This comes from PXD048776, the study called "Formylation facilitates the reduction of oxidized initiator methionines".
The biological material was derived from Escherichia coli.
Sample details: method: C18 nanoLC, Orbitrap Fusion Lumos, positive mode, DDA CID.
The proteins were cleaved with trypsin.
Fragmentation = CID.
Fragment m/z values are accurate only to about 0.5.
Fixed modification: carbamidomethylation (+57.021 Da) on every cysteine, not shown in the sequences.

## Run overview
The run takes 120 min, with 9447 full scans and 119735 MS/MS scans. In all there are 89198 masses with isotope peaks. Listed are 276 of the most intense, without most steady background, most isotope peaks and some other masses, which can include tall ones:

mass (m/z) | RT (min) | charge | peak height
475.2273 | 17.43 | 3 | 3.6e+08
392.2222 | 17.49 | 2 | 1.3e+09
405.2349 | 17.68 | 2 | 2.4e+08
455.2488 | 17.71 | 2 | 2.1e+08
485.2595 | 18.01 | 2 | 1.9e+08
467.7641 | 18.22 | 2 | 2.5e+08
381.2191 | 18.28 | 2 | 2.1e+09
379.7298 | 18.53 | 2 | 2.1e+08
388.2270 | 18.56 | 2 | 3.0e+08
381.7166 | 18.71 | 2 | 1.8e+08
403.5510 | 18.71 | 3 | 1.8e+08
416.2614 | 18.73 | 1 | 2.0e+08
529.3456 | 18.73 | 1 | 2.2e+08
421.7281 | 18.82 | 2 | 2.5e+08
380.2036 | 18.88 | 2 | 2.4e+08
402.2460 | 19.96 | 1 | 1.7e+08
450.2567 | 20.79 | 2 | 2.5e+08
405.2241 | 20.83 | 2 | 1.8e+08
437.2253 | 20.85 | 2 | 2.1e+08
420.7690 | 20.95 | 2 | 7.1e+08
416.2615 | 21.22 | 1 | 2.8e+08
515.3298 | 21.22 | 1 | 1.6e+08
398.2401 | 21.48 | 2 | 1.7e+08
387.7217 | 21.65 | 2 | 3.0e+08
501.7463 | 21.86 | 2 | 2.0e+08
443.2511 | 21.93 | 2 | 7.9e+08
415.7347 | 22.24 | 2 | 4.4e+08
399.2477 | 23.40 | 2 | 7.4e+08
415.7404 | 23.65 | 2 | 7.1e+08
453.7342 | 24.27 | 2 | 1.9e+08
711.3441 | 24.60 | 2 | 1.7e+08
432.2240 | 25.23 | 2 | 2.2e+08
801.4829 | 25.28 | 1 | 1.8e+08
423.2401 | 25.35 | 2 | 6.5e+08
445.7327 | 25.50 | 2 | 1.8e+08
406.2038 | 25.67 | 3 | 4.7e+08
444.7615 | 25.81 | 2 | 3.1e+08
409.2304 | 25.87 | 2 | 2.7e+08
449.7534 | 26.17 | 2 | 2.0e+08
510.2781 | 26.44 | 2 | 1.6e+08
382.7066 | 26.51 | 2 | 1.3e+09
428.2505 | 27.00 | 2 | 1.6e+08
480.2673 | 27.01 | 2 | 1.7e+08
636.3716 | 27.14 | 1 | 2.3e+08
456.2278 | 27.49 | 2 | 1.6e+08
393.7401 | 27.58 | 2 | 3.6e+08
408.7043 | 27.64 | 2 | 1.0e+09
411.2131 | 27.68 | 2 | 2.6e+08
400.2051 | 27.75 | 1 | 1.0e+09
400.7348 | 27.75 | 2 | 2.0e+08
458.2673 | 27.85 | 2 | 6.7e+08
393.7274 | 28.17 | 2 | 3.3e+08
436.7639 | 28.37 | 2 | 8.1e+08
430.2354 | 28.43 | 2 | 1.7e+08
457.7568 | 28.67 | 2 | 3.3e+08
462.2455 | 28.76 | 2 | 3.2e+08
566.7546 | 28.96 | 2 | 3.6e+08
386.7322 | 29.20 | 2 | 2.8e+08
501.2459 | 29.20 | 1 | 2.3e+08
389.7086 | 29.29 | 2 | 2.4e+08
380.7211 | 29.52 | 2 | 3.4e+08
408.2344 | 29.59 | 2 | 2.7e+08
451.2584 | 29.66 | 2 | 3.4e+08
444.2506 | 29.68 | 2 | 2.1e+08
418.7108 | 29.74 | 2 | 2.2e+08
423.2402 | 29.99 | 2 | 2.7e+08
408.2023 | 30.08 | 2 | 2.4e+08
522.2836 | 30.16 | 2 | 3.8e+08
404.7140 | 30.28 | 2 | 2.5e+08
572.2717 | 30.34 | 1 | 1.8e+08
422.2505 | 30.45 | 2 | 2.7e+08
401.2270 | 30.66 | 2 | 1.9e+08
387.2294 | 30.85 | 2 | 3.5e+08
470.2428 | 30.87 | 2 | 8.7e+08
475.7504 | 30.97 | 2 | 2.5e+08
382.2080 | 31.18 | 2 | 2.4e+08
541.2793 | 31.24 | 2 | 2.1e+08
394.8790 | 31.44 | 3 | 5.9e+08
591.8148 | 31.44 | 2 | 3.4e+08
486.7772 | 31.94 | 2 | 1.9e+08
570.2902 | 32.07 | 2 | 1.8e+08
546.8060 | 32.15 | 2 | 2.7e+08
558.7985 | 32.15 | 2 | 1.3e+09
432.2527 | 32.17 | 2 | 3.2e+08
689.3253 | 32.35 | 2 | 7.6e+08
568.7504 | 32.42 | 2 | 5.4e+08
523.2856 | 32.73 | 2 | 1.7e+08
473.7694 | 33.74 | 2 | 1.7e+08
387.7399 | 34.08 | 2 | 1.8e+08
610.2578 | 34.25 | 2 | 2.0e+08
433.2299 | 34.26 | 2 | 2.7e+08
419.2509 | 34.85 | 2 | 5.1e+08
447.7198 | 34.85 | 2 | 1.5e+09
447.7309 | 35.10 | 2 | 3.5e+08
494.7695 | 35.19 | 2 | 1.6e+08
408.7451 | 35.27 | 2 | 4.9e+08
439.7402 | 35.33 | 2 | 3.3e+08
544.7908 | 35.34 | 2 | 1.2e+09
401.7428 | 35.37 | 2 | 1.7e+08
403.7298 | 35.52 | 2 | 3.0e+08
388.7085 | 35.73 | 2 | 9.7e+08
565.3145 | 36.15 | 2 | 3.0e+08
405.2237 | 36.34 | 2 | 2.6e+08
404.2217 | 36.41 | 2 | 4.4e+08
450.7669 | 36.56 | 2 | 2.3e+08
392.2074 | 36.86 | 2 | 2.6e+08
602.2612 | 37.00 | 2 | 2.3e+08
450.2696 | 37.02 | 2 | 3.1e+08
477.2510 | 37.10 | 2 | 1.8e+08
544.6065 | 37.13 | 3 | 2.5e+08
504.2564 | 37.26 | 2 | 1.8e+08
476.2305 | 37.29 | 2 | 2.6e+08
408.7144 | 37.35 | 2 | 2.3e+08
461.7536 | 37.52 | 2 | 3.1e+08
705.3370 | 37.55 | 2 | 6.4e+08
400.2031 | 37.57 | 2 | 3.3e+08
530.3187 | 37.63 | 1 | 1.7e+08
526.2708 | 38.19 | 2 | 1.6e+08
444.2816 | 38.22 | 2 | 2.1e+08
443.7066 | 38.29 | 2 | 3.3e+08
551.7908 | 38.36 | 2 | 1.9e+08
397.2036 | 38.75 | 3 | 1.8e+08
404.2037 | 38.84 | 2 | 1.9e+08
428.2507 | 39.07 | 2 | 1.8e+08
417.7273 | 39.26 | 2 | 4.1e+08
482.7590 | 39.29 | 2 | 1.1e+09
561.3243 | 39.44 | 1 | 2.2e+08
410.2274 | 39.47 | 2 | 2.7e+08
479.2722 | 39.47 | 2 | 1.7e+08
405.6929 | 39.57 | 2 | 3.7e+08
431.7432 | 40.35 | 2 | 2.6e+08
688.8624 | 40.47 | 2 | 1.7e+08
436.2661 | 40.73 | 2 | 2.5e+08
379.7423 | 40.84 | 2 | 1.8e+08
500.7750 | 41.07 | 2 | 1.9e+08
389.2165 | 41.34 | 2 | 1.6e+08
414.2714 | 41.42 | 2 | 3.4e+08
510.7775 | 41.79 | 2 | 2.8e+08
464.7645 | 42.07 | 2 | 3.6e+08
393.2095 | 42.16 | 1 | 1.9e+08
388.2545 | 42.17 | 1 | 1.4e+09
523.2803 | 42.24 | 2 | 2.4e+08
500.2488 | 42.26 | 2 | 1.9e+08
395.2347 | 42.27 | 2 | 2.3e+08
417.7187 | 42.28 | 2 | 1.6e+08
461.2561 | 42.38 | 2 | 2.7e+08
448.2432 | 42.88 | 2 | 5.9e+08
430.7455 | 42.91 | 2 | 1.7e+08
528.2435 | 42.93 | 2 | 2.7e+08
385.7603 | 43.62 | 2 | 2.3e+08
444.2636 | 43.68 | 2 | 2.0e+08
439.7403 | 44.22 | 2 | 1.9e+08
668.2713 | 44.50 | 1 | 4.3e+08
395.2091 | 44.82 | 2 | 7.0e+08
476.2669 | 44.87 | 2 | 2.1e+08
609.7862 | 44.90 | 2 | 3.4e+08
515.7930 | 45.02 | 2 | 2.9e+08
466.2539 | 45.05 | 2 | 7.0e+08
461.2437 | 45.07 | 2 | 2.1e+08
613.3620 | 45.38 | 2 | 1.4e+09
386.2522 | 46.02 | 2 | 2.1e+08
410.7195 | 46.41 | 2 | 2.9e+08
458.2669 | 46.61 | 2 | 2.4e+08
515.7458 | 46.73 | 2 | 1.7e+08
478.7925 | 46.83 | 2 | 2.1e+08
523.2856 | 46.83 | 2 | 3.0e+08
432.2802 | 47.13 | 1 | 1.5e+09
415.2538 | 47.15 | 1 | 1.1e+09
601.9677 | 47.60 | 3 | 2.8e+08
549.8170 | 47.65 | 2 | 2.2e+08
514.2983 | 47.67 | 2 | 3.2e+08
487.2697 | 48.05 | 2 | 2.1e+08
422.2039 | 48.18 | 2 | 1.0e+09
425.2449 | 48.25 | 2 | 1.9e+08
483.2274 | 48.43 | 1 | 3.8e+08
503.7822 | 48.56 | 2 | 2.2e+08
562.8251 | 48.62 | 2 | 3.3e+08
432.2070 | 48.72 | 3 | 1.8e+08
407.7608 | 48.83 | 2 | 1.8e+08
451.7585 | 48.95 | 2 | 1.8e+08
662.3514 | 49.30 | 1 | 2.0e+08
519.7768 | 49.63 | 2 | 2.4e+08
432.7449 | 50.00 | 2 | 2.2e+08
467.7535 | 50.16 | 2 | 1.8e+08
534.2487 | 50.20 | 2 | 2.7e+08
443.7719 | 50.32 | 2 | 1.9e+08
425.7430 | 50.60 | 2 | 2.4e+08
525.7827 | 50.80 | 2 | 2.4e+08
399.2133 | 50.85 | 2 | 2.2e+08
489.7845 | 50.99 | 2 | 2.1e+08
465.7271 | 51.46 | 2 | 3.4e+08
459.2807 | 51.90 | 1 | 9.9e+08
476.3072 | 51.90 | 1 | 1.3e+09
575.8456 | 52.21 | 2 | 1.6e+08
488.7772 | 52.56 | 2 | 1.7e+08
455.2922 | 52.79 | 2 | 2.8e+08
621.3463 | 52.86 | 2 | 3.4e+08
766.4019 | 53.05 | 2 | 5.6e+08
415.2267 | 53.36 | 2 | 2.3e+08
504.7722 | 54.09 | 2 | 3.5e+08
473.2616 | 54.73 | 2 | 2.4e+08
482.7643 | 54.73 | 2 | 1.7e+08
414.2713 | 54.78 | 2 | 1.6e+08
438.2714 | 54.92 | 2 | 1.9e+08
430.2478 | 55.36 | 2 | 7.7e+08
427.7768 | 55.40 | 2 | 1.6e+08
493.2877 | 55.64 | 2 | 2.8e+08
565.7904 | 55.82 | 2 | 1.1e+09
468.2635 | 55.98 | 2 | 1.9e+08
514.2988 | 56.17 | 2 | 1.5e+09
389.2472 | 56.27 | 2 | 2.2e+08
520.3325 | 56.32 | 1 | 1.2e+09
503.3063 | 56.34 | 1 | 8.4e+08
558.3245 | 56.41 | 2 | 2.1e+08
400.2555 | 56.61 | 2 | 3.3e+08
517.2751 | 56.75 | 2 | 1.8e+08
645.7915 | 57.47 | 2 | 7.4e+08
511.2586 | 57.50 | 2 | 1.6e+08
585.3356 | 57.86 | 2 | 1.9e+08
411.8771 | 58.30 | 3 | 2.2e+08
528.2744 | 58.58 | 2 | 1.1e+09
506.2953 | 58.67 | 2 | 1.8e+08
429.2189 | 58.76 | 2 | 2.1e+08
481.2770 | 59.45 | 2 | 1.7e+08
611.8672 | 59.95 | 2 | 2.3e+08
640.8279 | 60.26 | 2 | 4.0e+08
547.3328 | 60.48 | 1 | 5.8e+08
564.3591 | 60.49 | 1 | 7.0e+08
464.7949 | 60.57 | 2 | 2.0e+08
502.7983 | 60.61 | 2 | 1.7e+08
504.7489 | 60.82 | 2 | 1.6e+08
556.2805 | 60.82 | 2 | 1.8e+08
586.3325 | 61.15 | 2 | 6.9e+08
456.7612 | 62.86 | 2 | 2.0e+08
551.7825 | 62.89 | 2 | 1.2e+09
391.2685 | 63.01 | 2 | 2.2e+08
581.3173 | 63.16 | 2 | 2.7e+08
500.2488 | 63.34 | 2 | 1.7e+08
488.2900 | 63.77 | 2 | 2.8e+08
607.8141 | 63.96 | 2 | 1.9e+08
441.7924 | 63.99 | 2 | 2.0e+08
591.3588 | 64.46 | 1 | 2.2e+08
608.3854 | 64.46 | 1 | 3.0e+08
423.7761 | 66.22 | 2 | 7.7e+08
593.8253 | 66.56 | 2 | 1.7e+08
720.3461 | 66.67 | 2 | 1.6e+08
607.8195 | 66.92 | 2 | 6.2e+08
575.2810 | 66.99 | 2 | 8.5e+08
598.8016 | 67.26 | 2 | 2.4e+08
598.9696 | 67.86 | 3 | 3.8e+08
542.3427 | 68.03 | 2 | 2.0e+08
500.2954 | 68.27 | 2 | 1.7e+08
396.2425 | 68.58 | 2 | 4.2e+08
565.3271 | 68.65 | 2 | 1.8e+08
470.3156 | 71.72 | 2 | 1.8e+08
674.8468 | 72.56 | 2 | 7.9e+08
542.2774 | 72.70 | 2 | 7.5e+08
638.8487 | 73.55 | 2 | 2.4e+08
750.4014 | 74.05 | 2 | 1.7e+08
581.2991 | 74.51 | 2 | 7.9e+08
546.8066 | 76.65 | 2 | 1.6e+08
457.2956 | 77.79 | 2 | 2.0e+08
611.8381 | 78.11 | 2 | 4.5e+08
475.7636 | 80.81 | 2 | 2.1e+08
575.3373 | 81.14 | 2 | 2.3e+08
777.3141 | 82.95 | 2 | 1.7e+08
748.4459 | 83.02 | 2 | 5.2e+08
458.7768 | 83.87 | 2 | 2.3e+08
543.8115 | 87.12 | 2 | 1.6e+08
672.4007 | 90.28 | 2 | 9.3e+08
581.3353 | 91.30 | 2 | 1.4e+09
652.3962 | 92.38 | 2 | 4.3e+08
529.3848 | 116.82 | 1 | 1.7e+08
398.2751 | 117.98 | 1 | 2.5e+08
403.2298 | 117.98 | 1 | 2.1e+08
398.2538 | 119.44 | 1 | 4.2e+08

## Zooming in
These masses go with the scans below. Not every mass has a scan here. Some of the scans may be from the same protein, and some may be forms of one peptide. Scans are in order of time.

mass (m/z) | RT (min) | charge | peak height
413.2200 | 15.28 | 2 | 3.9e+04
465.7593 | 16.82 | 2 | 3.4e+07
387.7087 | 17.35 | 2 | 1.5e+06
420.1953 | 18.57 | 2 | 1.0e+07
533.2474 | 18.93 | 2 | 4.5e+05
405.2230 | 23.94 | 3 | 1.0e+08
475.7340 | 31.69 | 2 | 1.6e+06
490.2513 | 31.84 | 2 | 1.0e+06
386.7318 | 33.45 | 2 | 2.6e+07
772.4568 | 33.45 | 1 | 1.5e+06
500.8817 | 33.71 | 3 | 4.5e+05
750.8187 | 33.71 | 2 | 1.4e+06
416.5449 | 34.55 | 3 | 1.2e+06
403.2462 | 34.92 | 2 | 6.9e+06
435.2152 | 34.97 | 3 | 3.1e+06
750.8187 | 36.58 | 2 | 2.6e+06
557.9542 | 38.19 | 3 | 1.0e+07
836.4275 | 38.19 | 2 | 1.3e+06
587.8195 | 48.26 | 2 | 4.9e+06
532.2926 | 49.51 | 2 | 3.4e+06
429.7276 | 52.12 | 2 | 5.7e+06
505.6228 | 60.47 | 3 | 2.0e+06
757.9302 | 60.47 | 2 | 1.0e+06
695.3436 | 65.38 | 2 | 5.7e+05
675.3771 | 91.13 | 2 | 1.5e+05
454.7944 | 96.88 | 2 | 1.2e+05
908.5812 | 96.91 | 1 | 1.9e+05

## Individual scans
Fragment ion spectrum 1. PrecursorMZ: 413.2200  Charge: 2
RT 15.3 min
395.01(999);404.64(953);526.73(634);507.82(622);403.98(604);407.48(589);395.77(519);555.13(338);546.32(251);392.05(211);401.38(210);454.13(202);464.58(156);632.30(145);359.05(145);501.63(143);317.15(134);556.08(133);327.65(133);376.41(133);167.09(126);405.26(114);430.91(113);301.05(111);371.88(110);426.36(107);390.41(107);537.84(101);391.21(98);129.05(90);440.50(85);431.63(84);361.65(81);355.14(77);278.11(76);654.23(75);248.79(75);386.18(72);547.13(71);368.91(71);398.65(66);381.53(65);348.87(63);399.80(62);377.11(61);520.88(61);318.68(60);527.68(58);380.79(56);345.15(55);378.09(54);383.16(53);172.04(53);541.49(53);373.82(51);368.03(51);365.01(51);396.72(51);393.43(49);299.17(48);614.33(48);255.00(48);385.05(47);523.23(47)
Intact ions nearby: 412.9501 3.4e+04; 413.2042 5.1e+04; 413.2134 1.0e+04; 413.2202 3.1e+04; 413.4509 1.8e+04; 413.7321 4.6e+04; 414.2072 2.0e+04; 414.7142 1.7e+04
Fragment assignments: b2 = 172.04; y3-18 = 299.17; y3 = 317.15; y6^2 = 327.65; b4-17 = 355.14; b4 = 371.88; prec-18^2 = 403.98; y4 = 454.13; y5 = 555.13; y5 13C = 556.08; y6 = 654.23
Peptide matches:
1) GNVTHAAR (prob. 0.90)
From: Transcriptional regulatory protein QseF (qseF, P0AFU5)

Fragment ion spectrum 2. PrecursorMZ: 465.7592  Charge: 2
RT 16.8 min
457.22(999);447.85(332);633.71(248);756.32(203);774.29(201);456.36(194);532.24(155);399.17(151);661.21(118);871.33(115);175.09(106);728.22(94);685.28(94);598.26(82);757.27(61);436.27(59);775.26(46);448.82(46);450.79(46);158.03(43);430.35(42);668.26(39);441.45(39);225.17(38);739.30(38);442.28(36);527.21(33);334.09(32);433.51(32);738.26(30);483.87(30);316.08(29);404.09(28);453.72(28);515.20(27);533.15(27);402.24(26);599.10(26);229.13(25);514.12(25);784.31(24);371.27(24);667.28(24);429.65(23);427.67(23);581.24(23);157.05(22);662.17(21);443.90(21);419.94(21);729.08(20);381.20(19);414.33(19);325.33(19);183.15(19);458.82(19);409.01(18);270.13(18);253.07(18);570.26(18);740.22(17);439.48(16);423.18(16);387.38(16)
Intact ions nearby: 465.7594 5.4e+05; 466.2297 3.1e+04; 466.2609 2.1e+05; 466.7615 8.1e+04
Fragment assignments: y1-18 = 157.05; y1-17 = 158.03; y1 = 175.09; y2-17 = 229.13; b2-17 = 253.07; b2 = 270.13; y3-17 = 316.08; a3 = 371.27; b3-18 = 381.20; b3 = 399.17; y4 = 404.09; y5-18 = 514.12; y5-17 = 515.20; b4 = 527.21; y5 = 532.24; y5 13C = 533.15; b5-17 = 581.24; b5 = 598.26; b5 13C = 599.10; y6 = 661.21; y6 13C = 662.17; b6-18 = 667.28; b6-17 = 668.26; b6 = 685.28; b7-18 = 738.26; b7-17 = 739.30; b7-17 13C = 740.22; b7 = 756.32; y7 = 774.29; y7 13C = 775.26
Peptide matches:
1) RIEQASAR (prob. 0.99)
From: Phage shock protein A (pspA, P0AFM7)

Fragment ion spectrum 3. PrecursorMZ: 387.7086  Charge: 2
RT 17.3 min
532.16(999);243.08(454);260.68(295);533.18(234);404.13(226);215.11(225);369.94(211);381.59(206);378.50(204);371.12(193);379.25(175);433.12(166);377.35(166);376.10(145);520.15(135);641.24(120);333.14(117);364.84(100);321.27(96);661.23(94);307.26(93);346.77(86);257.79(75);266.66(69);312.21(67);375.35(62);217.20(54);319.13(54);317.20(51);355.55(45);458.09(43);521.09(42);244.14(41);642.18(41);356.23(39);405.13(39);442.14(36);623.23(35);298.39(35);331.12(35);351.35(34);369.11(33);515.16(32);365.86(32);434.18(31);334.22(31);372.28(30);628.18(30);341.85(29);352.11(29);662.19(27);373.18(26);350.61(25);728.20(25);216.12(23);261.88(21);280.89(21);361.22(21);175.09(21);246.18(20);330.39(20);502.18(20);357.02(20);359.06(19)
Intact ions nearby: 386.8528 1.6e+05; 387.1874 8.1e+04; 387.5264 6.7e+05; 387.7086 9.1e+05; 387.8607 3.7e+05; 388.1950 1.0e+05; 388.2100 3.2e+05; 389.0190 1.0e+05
Compared with scan 2, the neutral mass is about 156.10 Da lighter. Recurring here: that scan's y1, y4, y5 and y6. Moved by the same mass: that scan's b3 to 243.08 (b2 here), b4 to 371.12 (b3 here), b5 to 442.14 (b4 here).
Fragment assignments: y1 = 175.09; a2 = 215.11; b2 = 243.08; y2 = 246.18; y3 = 333.14; b3 = 371.12; b3 13C = 372.28; prec-18^2 = 378.50; y4 = 404.13; y4 13C = 405.13; b4 = 442.14; y5-17 = 515.16; y5 = 532.16; y5 13C = 533.18; y6 = 661.23; y6 13C = 662.19
Peptide matches:
1) IEQASAR (prob. 0.99)
From: Phage shock protein A (pspA, P0AFM7)

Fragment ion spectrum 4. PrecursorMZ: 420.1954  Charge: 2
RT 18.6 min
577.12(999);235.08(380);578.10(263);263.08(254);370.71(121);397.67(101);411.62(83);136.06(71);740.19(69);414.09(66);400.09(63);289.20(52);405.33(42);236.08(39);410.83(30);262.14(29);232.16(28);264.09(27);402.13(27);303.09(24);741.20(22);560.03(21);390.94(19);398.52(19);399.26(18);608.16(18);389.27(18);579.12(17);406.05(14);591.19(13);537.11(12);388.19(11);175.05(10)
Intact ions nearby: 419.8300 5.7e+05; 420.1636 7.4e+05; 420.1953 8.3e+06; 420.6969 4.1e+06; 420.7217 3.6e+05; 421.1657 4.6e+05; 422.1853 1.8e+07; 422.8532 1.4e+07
Fragment assignments: Y immonium = 136.06; y1 = 175.05; y2 = 232.16; a2 = 235.08; b2 = 263.08; y5^2 = 289.20; y3 = 303.09; y6^2 = 370.71; y4-17 = 400.09; b4 = 537.11; y5-17 = 560.03; y5 = 577.12; y5 13C = 578.10; b5 = 608.16; y6 = 740.19; y6 13C = 741.20
Peptide matches:
1) VYCNAGR (prob. 0.99)
From: Thiosulfate sulfurtransferase PspE (pspE, P23857)

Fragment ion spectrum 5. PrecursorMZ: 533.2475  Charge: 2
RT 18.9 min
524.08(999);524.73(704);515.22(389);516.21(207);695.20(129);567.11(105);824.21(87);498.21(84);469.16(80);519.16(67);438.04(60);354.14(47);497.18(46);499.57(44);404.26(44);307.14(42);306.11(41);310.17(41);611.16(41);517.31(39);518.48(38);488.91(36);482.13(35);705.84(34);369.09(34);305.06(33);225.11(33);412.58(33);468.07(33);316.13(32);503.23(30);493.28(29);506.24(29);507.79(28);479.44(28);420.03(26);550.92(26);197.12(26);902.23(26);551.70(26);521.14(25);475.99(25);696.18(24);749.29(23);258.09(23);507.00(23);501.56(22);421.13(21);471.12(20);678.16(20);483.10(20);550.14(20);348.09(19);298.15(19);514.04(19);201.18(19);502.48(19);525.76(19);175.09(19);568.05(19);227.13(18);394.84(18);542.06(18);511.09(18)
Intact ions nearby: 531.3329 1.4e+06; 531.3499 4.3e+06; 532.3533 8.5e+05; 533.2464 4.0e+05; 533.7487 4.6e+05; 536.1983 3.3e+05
Fragment assignments: b2-17 = 225.11; y2 = 310.17; b3-17 = 354.14; y6^2 = 412.58; y3 = 438.04; y7^2 = 469.16; b4-17 = 482.13; prec-18^2 = 524.08; y4 = 567.11; y4 13C = 568.05; b5-17 = 611.16; y5 = 695.20; y5 13C = 696.18; y6 = 824.21; b7-17 = 902.23
Peptide matches:
1) QLEQEQM[Dioxidation]K (prob. 0.90)
From: Large ribosomal subunit protein bL19 (rplS, P0A7K8)

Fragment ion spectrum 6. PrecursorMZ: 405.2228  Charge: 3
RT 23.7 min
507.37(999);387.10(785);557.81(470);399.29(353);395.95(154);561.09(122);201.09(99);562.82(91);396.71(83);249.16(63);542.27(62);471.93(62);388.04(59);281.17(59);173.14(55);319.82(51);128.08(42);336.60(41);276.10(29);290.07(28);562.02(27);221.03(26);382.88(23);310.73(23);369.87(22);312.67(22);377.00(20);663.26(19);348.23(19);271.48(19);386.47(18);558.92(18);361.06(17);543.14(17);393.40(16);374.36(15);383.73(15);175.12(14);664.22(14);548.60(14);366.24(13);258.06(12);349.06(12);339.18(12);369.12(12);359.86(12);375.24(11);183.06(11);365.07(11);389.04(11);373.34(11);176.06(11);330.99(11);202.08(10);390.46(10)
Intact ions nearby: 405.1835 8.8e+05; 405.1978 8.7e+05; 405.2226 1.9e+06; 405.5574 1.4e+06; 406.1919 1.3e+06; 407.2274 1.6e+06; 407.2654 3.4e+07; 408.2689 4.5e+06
Fragment assignments: none
Peptide matches: not identified

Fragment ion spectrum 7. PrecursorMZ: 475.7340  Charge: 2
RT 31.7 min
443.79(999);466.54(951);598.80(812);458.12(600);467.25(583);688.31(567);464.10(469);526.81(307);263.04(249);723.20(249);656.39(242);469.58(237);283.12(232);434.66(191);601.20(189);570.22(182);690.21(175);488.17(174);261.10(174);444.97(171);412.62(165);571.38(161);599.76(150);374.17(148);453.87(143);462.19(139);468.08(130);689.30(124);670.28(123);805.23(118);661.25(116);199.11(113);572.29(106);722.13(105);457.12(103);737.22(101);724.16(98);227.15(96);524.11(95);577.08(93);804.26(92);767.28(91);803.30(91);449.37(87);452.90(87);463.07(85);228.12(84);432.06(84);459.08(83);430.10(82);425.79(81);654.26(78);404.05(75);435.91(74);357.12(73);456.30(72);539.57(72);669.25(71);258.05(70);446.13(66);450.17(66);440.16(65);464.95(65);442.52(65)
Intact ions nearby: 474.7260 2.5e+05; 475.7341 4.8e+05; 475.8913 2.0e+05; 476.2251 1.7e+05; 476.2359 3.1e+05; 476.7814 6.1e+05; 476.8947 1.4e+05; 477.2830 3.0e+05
Fragment assignments: y2 = 261.10; b2 = 263.04; y3-17 = 357.12; y3 = 374.17; prec-18^2 = 466.54; y4 = 488.17; b5 = 577.08; y5 = 601.20; y6-18 = 670.28; y6 = 688.31; y6 13C = 689.30; b6 = 690.21; y7 = 803.30; b7 = 804.26
Peptide matches:
1) M[Oxidation]DSLNLNK (prob. 0.99)
From: Phosphate-specific transport system accessory protein PhoU (phoU, P0A9K7)

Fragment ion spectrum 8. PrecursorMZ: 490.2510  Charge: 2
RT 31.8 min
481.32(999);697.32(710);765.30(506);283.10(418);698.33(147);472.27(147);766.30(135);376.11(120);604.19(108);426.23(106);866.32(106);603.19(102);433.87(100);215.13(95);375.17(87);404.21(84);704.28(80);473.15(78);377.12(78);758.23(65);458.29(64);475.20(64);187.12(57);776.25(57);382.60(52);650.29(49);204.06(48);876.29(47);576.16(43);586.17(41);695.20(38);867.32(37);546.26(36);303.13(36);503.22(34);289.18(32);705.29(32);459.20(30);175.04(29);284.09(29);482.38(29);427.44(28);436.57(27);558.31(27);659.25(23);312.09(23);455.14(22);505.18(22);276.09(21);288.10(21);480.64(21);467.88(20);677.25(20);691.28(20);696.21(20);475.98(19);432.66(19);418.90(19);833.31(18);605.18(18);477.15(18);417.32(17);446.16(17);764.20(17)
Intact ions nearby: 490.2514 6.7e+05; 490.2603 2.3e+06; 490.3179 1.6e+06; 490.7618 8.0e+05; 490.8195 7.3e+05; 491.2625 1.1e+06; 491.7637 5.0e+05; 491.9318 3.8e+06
Fragment assignments: y1 = 175.04; b3 = 276.09; y2 = 289.18; y3 = 376.11; b4 = 377.12; y8^2 = 426.23; y4 = 475.20; prec-18^2 = 481.32; b6 = 505.18; y5 = 546.26; y6 = 603.19; b7 = 604.19; b7 13C = 605.18; b8 = 691.28; y7 = 704.28; y7 13C = 705.29; y8-18 = 833.31
Peptide matches:
1) GAFTGAVSNR (prob. 0.99)
From: Transcriptional regulatory protein QseF (qseF, P0AFU5)

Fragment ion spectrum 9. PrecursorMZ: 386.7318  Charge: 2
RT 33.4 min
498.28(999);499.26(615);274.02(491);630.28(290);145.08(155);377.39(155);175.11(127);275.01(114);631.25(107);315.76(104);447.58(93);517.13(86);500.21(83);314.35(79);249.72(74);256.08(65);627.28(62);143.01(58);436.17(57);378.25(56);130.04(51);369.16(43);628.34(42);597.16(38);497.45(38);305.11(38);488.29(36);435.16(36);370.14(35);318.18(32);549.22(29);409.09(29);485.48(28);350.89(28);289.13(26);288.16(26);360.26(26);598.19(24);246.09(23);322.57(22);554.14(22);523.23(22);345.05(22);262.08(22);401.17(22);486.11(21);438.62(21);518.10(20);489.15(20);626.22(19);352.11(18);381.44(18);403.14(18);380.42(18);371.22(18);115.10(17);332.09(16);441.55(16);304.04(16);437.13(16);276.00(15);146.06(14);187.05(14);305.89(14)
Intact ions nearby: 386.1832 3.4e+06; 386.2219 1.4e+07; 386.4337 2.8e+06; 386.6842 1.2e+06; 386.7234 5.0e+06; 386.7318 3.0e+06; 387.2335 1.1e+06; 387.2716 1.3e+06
Fragment assignments: y1-17 = 130.04; b2 = 143.01; b3 = 256.08; y5^2 = 315.76; b4 = 369.16; b5 = 498.28; y4 = 517.13; y4 13C = 518.10; y5 = 630.28; y5 13C = 631.25
Peptide matches:
1) AALIEKQ (prob. 0.98)
From: Phage shock protein A (pspA, P0AFM7)

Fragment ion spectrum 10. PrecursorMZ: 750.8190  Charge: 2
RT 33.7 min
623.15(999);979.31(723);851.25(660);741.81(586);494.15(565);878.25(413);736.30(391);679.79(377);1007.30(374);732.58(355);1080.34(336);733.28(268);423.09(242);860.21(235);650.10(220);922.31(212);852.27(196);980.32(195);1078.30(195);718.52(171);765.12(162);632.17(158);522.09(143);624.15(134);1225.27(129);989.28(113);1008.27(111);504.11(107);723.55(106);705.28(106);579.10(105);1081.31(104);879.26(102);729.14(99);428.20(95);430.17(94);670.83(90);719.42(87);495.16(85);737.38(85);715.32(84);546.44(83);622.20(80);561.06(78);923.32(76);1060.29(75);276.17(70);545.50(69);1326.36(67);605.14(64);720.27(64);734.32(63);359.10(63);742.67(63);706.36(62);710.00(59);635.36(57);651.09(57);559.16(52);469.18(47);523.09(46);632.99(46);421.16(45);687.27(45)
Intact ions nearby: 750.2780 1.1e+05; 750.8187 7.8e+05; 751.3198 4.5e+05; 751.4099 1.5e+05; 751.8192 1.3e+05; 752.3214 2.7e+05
Fragment assignments: y2 = 276.17; b4 = 421.16; y3 = 423.09; y4 = 494.15; y4 13C = 495.16; b5-18 = 504.11; b5 = 522.09; b5 13C = 523.09; b6-18 = 561.06; b6 = 579.10; y5-18 = 605.14; y5 = 623.15; y5 13C = 624.15; b7-18 = 632.17; b7-18 13C = 632.99; b7 = 650.10; b7 13C = 651.09; y12-18^2 = 670.83; y12^2 = 679.79; y13^2 = 715.32; y6 = 736.30; y6 13C = 737.38; prec-18^2 = 741.81; b8 = 765.12; y7 = 851.25; y7 13C = 852.27; b9-18 = 860.21; b9 = 878.25; b9 13C = 879.26; y8 = 922.31; y8 13C = 923.32; y9 = 979.31; y9 13C = 980.32; b10-18 = 989.28; b10 = 1007.30; b10 13C = 1008.27; b11-18 = 1060.29; b11 = 1078.30; y10 = 1080.34; y10 13C = 1081.31; b12 = 1225.27; b13 = 1326.36
Peptide matches:
1) AADM[Dioxidation]TGADIEAM[Oxidation]TR (prob. 0.90)
From: Large ribosomal subunit protein uL11 (rplK, P0A7J9)

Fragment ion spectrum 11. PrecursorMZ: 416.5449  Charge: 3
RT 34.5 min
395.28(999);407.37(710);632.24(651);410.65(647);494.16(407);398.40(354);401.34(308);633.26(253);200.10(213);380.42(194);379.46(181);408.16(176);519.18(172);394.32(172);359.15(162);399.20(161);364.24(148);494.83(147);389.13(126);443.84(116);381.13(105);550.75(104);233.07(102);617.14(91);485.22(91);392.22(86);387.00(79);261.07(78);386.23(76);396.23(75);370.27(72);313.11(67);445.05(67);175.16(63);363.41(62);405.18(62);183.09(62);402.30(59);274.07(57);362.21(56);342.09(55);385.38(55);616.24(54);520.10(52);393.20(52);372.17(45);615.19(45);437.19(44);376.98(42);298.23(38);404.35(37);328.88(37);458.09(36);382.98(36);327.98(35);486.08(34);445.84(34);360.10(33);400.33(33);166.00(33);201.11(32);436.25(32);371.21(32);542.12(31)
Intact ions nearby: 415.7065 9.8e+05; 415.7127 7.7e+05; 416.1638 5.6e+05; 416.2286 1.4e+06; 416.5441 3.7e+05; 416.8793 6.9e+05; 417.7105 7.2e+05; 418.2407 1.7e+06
Fragment assignments: y1 = 175.16; a2 = 233.07; b2 = 261.07; b3 = 362.21; prec-18^3 = 410.65; y8^2 = 443.84; y9^2 = 494.16
Peptide matches:
1) LM[Oxidation]TASWPGNVR (prob. 0.98)
From: Transcriptional regulatory protein QseF (qseF, P0AFU5)

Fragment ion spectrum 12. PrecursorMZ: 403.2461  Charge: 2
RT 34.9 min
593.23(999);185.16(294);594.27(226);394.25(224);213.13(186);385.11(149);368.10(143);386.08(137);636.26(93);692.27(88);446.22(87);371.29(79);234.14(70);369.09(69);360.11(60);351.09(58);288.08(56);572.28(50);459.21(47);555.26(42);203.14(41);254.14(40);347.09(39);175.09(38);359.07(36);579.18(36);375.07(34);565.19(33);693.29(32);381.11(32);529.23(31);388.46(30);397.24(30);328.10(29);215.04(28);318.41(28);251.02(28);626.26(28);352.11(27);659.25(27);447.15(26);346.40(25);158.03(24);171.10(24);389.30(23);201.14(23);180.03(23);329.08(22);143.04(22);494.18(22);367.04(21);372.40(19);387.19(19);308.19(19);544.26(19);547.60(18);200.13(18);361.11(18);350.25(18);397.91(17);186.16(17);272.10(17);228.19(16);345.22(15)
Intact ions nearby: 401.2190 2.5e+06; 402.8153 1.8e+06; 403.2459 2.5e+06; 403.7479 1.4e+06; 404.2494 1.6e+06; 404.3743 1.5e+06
Fragment assignments: a2 = 185.16; b2 = 213.13; y2 = 234.14; y3 = 347.09; b3 = 360.11; b3 13C = 361.11; prec-18^2 = 394.25; y4 = 446.22; y4 13C = 447.15; b4 = 459.21; b5 = 572.28; y5 = 593.23; y5 13C = 594.27; b6 = 659.25; y6 = 692.27; y6 13C = 693.29
Peptide matches:
1) LVM[Oxidation]VISK (prob. 0.99)
From: Phosphate-specific transport system accessory protein PhoU (phoU, P0A9K7)

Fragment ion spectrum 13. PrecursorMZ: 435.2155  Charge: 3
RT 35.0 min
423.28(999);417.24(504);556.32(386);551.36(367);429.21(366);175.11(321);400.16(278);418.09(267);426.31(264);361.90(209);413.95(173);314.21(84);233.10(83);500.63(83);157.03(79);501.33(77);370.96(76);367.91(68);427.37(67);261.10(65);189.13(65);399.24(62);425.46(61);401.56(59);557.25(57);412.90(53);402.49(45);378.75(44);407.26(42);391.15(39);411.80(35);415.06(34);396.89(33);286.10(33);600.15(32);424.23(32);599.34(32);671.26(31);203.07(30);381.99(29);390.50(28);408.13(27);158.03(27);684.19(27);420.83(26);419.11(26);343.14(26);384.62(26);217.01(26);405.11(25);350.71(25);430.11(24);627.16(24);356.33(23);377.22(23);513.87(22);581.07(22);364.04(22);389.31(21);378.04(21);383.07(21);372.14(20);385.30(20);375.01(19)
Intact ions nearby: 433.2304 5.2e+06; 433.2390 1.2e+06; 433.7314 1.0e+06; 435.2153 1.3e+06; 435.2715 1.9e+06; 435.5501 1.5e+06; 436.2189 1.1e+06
Fragment assignments: y1 = 175.11; b2 = 203.07; y5^2 = 314.21; y6-18^2 or y9-18^3 = 361.90; prec-18^3 = 429.21; y8^2 = 500.63; y9^2 = 551.36; b10-18^2 = 556.32
Peptide matches:
1) DSTM[Oxidation]IIISHDR (prob. 0.95)
From: Probable ATP-binding protein YbiT (ybiT, P0A9U5)

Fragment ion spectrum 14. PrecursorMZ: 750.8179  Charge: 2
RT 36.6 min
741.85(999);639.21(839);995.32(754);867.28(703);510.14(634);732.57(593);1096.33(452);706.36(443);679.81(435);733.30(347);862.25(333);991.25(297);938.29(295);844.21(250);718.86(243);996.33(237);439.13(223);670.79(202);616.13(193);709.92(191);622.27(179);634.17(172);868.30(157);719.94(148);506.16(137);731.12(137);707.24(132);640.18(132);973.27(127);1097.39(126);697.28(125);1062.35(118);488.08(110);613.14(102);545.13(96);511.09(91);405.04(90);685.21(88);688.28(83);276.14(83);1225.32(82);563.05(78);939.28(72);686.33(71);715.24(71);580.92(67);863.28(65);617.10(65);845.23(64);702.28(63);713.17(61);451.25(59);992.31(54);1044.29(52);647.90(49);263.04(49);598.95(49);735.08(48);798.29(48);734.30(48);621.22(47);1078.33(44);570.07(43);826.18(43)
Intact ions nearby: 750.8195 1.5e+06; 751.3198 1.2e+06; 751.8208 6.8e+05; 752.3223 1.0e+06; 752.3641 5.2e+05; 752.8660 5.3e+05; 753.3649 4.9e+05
The same precursor as scan 10, but 3 min later. A modification may sit on another residue here, which would move the fragments between the two sites. The peaks in common include that scan's b12, y2, y12^2 and y13^2.
Fragment assignments: y2 = 276.14; b4 = 405.04; y3 = 439.13; b5-18 = 488.08; b5 = 506.16; y4 = 510.14; y4 13C = 511.09; b6-18 = 545.13; b6 = 563.05; b7-18 = 616.13; b7-18 13C = 617.10; y5-18 = 621.22; y11^2 = 622.27; b7 = 634.17; y5 = 639.21; y5 13C = 640.18; y12-18^2 = 670.79; y12^2 = 679.81; y13-18^2 = 706.36; y13^2 = 715.24; b8-18 = 731.12; prec-18^2 = 741.85; b9-18 = 844.21; b9-18 13C = 845.23; b9 = 862.25; b9 13C = 863.28; y7 = 867.28; y7 13C = 868.30; y8 = 938.29; y8 13C = 939.28; b10-18 = 973.27; b10 = 991.25; b10 13C = 992.31; y9 = 995.32; y9 13C = 996.33; b11-18 = 1044.29; b11 = 1062.35; y10-18 = 1078.33; y10 = 1096.33; y10 13C = 1097.39; b12 = 1225.32
Peptide matches:
1) AADM[Oxidation]TGADIEAM[Dioxidation]TR (prob. 0.90)
From: Large ribosomal subunit protein uL11 (rplK, P0A7J9)

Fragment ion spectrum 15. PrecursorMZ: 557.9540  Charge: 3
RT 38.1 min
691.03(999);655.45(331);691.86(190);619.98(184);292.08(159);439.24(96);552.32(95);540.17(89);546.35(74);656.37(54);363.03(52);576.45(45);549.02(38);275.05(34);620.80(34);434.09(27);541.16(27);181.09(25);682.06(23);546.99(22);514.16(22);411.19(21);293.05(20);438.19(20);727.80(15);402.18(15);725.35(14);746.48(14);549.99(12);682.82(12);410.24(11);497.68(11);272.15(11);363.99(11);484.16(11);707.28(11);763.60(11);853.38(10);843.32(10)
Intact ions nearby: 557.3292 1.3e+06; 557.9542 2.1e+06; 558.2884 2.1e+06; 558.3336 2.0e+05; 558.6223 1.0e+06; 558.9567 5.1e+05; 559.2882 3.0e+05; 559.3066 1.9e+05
Fragment assignments: b2-17 = 275.05; b2 = 292.08; b3 = 363.03; b3 13C = 363.99; b4 = 434.09; prec-18^3 = 552.32; y10^2 = 576.45; y11^2 = 619.98; y12^2 = 655.45; y13^2 = 691.03
Peptide matches:
1) M[Dioxidation]QAASGQLQQSHLLK (prob. 0.85)
From: Large ribosomal subunit protein uL29 (rpmC, P0A7M8)

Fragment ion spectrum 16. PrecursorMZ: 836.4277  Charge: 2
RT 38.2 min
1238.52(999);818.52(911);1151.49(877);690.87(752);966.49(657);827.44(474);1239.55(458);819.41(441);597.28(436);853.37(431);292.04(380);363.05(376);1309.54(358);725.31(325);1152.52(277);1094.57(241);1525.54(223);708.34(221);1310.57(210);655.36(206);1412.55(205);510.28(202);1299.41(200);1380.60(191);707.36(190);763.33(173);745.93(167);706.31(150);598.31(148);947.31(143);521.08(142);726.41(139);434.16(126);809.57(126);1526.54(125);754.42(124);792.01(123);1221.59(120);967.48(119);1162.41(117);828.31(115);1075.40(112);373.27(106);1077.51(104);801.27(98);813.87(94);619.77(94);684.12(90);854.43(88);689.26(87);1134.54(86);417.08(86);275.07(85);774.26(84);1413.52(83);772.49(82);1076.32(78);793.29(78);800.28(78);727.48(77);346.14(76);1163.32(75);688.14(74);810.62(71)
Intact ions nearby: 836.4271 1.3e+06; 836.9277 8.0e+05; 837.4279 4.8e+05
The same neutral mass as scan 15, at another charge and at about the same time. The peaks in common include that scan's b2, b3, b4, y11^2, y12^2 and y13^2.
Fragment assignments: b2-17 = 275.07; b2 = 292.04; b3-17 = 346.14; b3 = 363.05; y3 = 373.27; b4-17 = 417.08; b4 = 434.16; y4 = 510.28; b5 = 521.08; y5 = 597.28; y5 13C = 598.31; y11^2 = 619.77; y12^2 = 655.36; b7-18 = 688.14; b7-17 = 689.26; y13^2 = 690.87; b7 = 706.31; y6-18 = 707.36; y6-17 = 708.34; y6 = 725.31; y6 13C = 726.41; b14^2 = 763.33; b8-18 = 801.27; prec-18^2 = 827.44; y7 = 853.37; y7 13C = 854.43; b9 = 947.31; y8 = 966.49; y8 13C = 967.48; b10 = 1075.40; b10 13C = 1076.32; y9-17 = 1077.51; y9 = 1094.57; y10 = 1151.49; y10 13C = 1152.52; b11 = 1162.41; b11 13C = 1163.32; y11-17 = 1221.59; y11 = 1238.52; y11 13C = 1239.55; b12 = 1299.41; y12 = 1309.54; y12 13C = 1310.57; y13 = 1380.60; b13 = 1412.55; b13 13C = 1413.52; b14 = 1525.54; b14 13C = 1526.54
Peptide matches:
1) M[Dioxidation]QAASGQLQQSHLLK (prob. 0.90)
From: Large ribosomal subunit protein uL29 (rpmC, P0A7M8)

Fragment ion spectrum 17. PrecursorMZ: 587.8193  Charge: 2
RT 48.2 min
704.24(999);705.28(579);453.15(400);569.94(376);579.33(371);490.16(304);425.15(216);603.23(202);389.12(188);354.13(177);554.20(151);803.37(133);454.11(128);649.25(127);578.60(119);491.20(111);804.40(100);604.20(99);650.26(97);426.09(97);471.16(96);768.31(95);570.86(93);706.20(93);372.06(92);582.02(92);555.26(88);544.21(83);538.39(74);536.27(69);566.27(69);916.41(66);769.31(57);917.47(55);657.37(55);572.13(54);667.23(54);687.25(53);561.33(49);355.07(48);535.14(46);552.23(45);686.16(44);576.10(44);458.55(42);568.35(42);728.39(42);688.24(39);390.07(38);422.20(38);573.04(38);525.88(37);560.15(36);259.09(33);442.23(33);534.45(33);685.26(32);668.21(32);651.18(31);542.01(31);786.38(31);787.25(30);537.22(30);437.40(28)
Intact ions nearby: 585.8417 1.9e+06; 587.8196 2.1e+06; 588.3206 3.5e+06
Fragment assignments: b2 = 259.09; b3-18 = 354.13; b3 = 372.06; y4 = 389.12; y4 13C = 390.07; b4-18 = 453.15; b4-18 13C = 454.11; b4 = 471.16; y5 = 490.16; y5 13C = 491.20; a5 = 544.21; b5-18 = 554.20; b5 = 572.13; prec-18^2 = 578.60; y6 = 603.23; y6 13C = 604.20; b6-18 = 667.23; b6 = 685.26; y7-17 = 687.25; y7 = 704.24; y7 13C = 705.28; b7-18 = 768.31; b7-18 13C = 769.31; y8 = 803.37; y9 = 916.41
Peptide matches:
1) EELVTLTGGQK (prob. 0.99)
From: Oxygen-insensitive NADPH nitroreductase (nfsA, P17117)

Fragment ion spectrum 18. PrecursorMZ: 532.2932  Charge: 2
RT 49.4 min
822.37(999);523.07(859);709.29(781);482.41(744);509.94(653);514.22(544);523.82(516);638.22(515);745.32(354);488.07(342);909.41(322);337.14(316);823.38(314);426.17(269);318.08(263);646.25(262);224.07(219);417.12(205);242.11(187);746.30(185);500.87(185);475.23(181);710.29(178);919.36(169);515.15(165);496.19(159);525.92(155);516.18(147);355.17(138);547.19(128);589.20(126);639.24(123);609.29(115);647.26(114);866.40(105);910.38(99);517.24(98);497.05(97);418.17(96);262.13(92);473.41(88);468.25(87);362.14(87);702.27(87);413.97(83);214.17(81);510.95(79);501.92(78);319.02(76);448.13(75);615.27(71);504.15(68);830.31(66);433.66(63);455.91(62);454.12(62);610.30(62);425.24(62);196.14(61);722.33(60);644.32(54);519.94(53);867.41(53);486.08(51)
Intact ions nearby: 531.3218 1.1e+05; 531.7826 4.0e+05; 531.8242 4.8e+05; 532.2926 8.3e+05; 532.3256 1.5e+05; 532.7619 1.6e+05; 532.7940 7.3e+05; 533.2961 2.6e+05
Fragment assignments: b2 = 318.08; y3 = 362.14; b3 = 417.12; prec-18^2 = 523.07; b6 = 702.27
Peptide matches:
1) VW[Dioxidation]VVEGSKK (prob. 0.90)
From: Large ribosomal subunit protein bL19 (rplS, P0A7K8)

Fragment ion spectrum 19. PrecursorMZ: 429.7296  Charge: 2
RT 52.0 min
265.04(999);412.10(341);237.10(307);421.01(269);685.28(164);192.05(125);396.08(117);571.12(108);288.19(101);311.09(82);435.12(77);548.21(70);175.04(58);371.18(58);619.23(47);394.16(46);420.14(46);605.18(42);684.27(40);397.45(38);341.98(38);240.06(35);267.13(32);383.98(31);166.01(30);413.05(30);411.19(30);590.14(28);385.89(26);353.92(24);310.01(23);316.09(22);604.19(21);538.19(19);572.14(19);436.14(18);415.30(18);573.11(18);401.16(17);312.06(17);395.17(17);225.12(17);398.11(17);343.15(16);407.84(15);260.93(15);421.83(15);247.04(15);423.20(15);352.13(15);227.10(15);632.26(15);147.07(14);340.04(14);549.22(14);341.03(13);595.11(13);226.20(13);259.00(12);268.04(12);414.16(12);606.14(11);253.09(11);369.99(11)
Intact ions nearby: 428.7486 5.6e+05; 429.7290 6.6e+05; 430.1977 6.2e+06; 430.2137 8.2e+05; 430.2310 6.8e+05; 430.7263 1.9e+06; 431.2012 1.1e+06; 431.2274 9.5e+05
Fragment assignments: y1 = 175.04; b2 = 240.06; y2 = 288.19; b3 = 311.09; a4 = 396.08; y3 = 435.12; y3 13C = 436.14; y4 = 548.21; y4 13C = 549.22; b5 = 571.12; b5 13C = 572.14; y5 = 619.23; b6 = 684.27
Peptide matches:
1) [Gln->pyro-Glu]-QQALM[Oxidation]LR (prob. 0.50)
From: Phage shock protein A (pspA, P0AFM7), if the peptide is right

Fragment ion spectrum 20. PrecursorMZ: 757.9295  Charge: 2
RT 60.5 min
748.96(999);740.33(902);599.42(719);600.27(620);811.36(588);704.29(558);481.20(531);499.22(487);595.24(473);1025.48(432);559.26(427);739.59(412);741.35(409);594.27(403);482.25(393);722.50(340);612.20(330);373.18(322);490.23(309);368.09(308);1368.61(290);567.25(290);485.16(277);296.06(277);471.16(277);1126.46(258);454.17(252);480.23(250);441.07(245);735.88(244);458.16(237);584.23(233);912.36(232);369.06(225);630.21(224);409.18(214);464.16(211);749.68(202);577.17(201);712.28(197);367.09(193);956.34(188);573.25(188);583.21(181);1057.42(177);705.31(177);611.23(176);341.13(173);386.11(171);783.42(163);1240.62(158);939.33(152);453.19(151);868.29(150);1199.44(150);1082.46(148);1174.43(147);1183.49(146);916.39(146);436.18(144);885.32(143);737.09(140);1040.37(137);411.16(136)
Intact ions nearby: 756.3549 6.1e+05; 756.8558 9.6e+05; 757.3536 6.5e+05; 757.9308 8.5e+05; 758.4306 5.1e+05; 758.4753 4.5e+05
Compared with scan 17, this peptide measures about 340.22 Da heavier. The peaks in common include scan 17's y5, y7 and y9. Moved by the same mass: that scan's b2 to 599.42 (b5 here), b3 to 712.28 (b6 here), b4 to 811.36 (b7 here), b5 to 912.36 (b8 here), b6 to 1025.48 (b9 here).
Fragment assignments: b3 = 341.13; b4-17 = 453.19; y5 = 490.23; b5 = 599.42; y7 = 704.29; y7 13C = 705.31; b6 = 712.28; y13^2 = 722.50; prec-18^2 = 748.96; a7 = 783.42; b7 = 811.36; b8 = 912.36; y9 = 916.39; b9 = 1025.48; b10 = 1126.46; y11 = 1174.43; b11 = 1183.49; b12 = 1240.62; b13 = 1368.61
Peptide matches:
1) ALREELVTLTGGQK (prob. 0.99)
From: Oxygen-insensitive NADPH nitroreductase (nfsA, P17117)

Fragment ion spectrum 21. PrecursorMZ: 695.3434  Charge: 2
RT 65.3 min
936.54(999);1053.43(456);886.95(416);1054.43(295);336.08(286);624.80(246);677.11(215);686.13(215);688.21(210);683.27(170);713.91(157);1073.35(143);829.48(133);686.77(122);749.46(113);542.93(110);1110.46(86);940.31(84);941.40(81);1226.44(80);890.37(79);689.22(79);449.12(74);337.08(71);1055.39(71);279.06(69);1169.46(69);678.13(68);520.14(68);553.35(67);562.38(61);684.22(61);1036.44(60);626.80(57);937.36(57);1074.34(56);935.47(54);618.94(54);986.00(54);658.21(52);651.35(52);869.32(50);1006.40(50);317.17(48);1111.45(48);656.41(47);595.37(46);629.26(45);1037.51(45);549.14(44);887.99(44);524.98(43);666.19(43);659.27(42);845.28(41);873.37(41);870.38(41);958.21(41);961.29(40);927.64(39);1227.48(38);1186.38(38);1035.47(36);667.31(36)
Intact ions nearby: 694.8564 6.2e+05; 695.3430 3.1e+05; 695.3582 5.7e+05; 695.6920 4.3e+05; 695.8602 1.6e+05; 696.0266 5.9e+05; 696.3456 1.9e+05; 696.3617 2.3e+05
Fragment assignments: y3 = 317.17; y6-18 = 656.41; prec-18^2 = 686.13; b7 = 845.28; y8 = 935.47; b8-18 = 940.31; y9 = 1006.40; b9 = 1073.35; b9 13C = 1074.34
Peptide matches:
1) [Delta:H(2)C(2)]-HGYAFNELDLGK (prob. 0.40)
From: Macrodomain Ori protein (maoP, P0ADN4), if the peptide is right

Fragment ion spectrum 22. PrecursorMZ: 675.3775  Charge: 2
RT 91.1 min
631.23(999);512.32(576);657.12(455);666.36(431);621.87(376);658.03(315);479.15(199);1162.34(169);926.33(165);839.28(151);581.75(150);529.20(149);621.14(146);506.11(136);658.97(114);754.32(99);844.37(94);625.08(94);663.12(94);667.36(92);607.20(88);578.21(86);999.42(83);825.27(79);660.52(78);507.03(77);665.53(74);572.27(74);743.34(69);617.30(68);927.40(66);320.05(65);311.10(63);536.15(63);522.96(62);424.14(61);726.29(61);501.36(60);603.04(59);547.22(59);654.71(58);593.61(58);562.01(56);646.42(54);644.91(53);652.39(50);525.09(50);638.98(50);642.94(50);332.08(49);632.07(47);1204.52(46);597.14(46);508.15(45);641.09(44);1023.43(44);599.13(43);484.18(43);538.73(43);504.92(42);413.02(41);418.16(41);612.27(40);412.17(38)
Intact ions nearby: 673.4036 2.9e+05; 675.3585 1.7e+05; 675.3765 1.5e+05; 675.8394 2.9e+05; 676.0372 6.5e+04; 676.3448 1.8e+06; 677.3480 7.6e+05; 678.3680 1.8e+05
Fragment assignments: none
Peptide matches: not identified

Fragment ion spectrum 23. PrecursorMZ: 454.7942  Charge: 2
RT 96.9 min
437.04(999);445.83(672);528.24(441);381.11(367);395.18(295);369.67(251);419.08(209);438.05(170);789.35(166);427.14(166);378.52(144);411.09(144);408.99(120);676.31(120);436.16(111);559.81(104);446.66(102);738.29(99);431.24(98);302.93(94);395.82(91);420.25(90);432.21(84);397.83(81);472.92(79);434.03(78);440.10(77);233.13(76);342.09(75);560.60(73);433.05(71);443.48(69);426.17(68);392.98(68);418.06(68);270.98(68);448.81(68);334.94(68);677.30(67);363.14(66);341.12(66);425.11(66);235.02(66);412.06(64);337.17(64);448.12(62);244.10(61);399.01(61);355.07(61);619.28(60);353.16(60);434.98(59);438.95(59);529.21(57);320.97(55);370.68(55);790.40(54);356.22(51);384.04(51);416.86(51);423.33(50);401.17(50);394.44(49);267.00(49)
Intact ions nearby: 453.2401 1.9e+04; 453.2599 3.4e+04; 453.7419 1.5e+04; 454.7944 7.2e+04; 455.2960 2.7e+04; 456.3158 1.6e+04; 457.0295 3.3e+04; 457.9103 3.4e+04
Fragment assignments: y2 = 233.13; a4 = 353.16; b4-18 = 363.14; b4 = 381.11; y4 = 431.24; prec-18^2 = 445.83; y5 = 528.24; y5 13C = 529.21; b7 = 676.31; b7 13C = 677.30; y7 = 738.29; b8 = 789.35; b8 13C = 790.40
Peptide matches:
1) GLPIPVVIT (prob. 0.98)
From: Large ribosomal subunit protein uL11 (rplK, P0A7J9)

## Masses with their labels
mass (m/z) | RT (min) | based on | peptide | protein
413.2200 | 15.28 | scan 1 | GNVTHAAR | qseF
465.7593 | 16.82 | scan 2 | RIEQASAR | pspA
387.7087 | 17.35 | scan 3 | IEQASAR | pspA
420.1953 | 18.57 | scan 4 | VYCNAGR | pspE
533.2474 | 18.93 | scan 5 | QLEQEQM[Dioxidation]K | rplS
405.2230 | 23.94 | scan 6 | no label | -
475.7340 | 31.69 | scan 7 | M[Oxidation]DSLNLNK | phoU
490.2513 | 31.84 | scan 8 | GAFTGAVSNR | qseF
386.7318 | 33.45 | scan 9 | AALIEKQ | pspA
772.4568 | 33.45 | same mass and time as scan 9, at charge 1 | AALIEKQ | pspA
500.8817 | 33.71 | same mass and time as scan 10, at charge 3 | AADM[Dioxidation]TGADIEAM[Oxidation]TR | rplK
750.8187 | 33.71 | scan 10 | AADM[Dioxidation]TGADIEAM[Oxidation]TR | rplK
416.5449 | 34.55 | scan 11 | LM[Oxidation]TASWPGNVR | qseF
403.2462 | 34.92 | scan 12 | LVM[Oxidation]VISK | phoU
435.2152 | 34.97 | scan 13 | DSTM[Oxidation]IIISHDR | ybiT
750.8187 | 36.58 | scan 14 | AADM[Oxidation]TGADIEAM[Dioxidation]TR | rplK
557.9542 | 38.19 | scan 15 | M[Dioxidation]QAASGQLQQSHLLK | rpmC
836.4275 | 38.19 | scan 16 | M[Dioxidation]QAASGQLQQSHLLK | rpmC
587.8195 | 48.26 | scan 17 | EELVTLTGGQK | nfsA
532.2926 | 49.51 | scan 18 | VW[Dioxidation]VVEGSKK | rplS
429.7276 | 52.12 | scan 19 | [Gln->pyro-Glu]-QQALM[Oxidation]LR (only a guess) | pspA, if the peptide is right
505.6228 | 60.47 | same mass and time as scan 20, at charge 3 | ALREELVTLTGGQK | nfsA
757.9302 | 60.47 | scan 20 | ALREELVTLTGGQK | nfsA
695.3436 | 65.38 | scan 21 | [Delta:H(2)C(2)]-HGYAFNELDLGK (only a guess) | maoP, if the peptide is right
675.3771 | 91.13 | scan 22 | no label | -
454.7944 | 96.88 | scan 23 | GLPIPVVIT | rplK
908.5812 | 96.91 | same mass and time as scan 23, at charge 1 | GLPIPVVIT | rplK

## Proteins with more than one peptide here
- Scans 1, 8 and 11: 3 peptides of Transcriptional regulatory protein QseF (qseF, P0AFU5). These scans cover residues 211-220, 344-354 and 412-419 of its 444 residues.
- Scans 2, 3 and 9: 3 peptides of Phage shock protein A (pspA, P0AFM7). These scans cover residues 60-67 and 89-95 of its 222 residues. Scan 19 may belong here too.
- Scans 5 and 18: 2 peptides of Large ribosomal subunit protein bL19 (rplS, P0A7K8). These scans cover residues 7-14 and 30-38 of its 115 residues.
- Scans 7 and 12: 2 peptides of Phosphate-specific transport system accessory protein PhoU (phoU, P0A9K7). These scans cover residues 1-8 and 88-94 of its 241 residues.
- Scans 10, 14 and 23: 2 peptides of Large ribosomal subunit protein uL11 (rplK, P0A7J9). These scans cover residues 52-60 and 114-127 of its 142 residues.
- Scans 17 and 20: 2 peptides of Oxygen-insensitive NADPH nitroreductase (nfsA, P17117). These scans cover residues 55-68 of its 240 residues.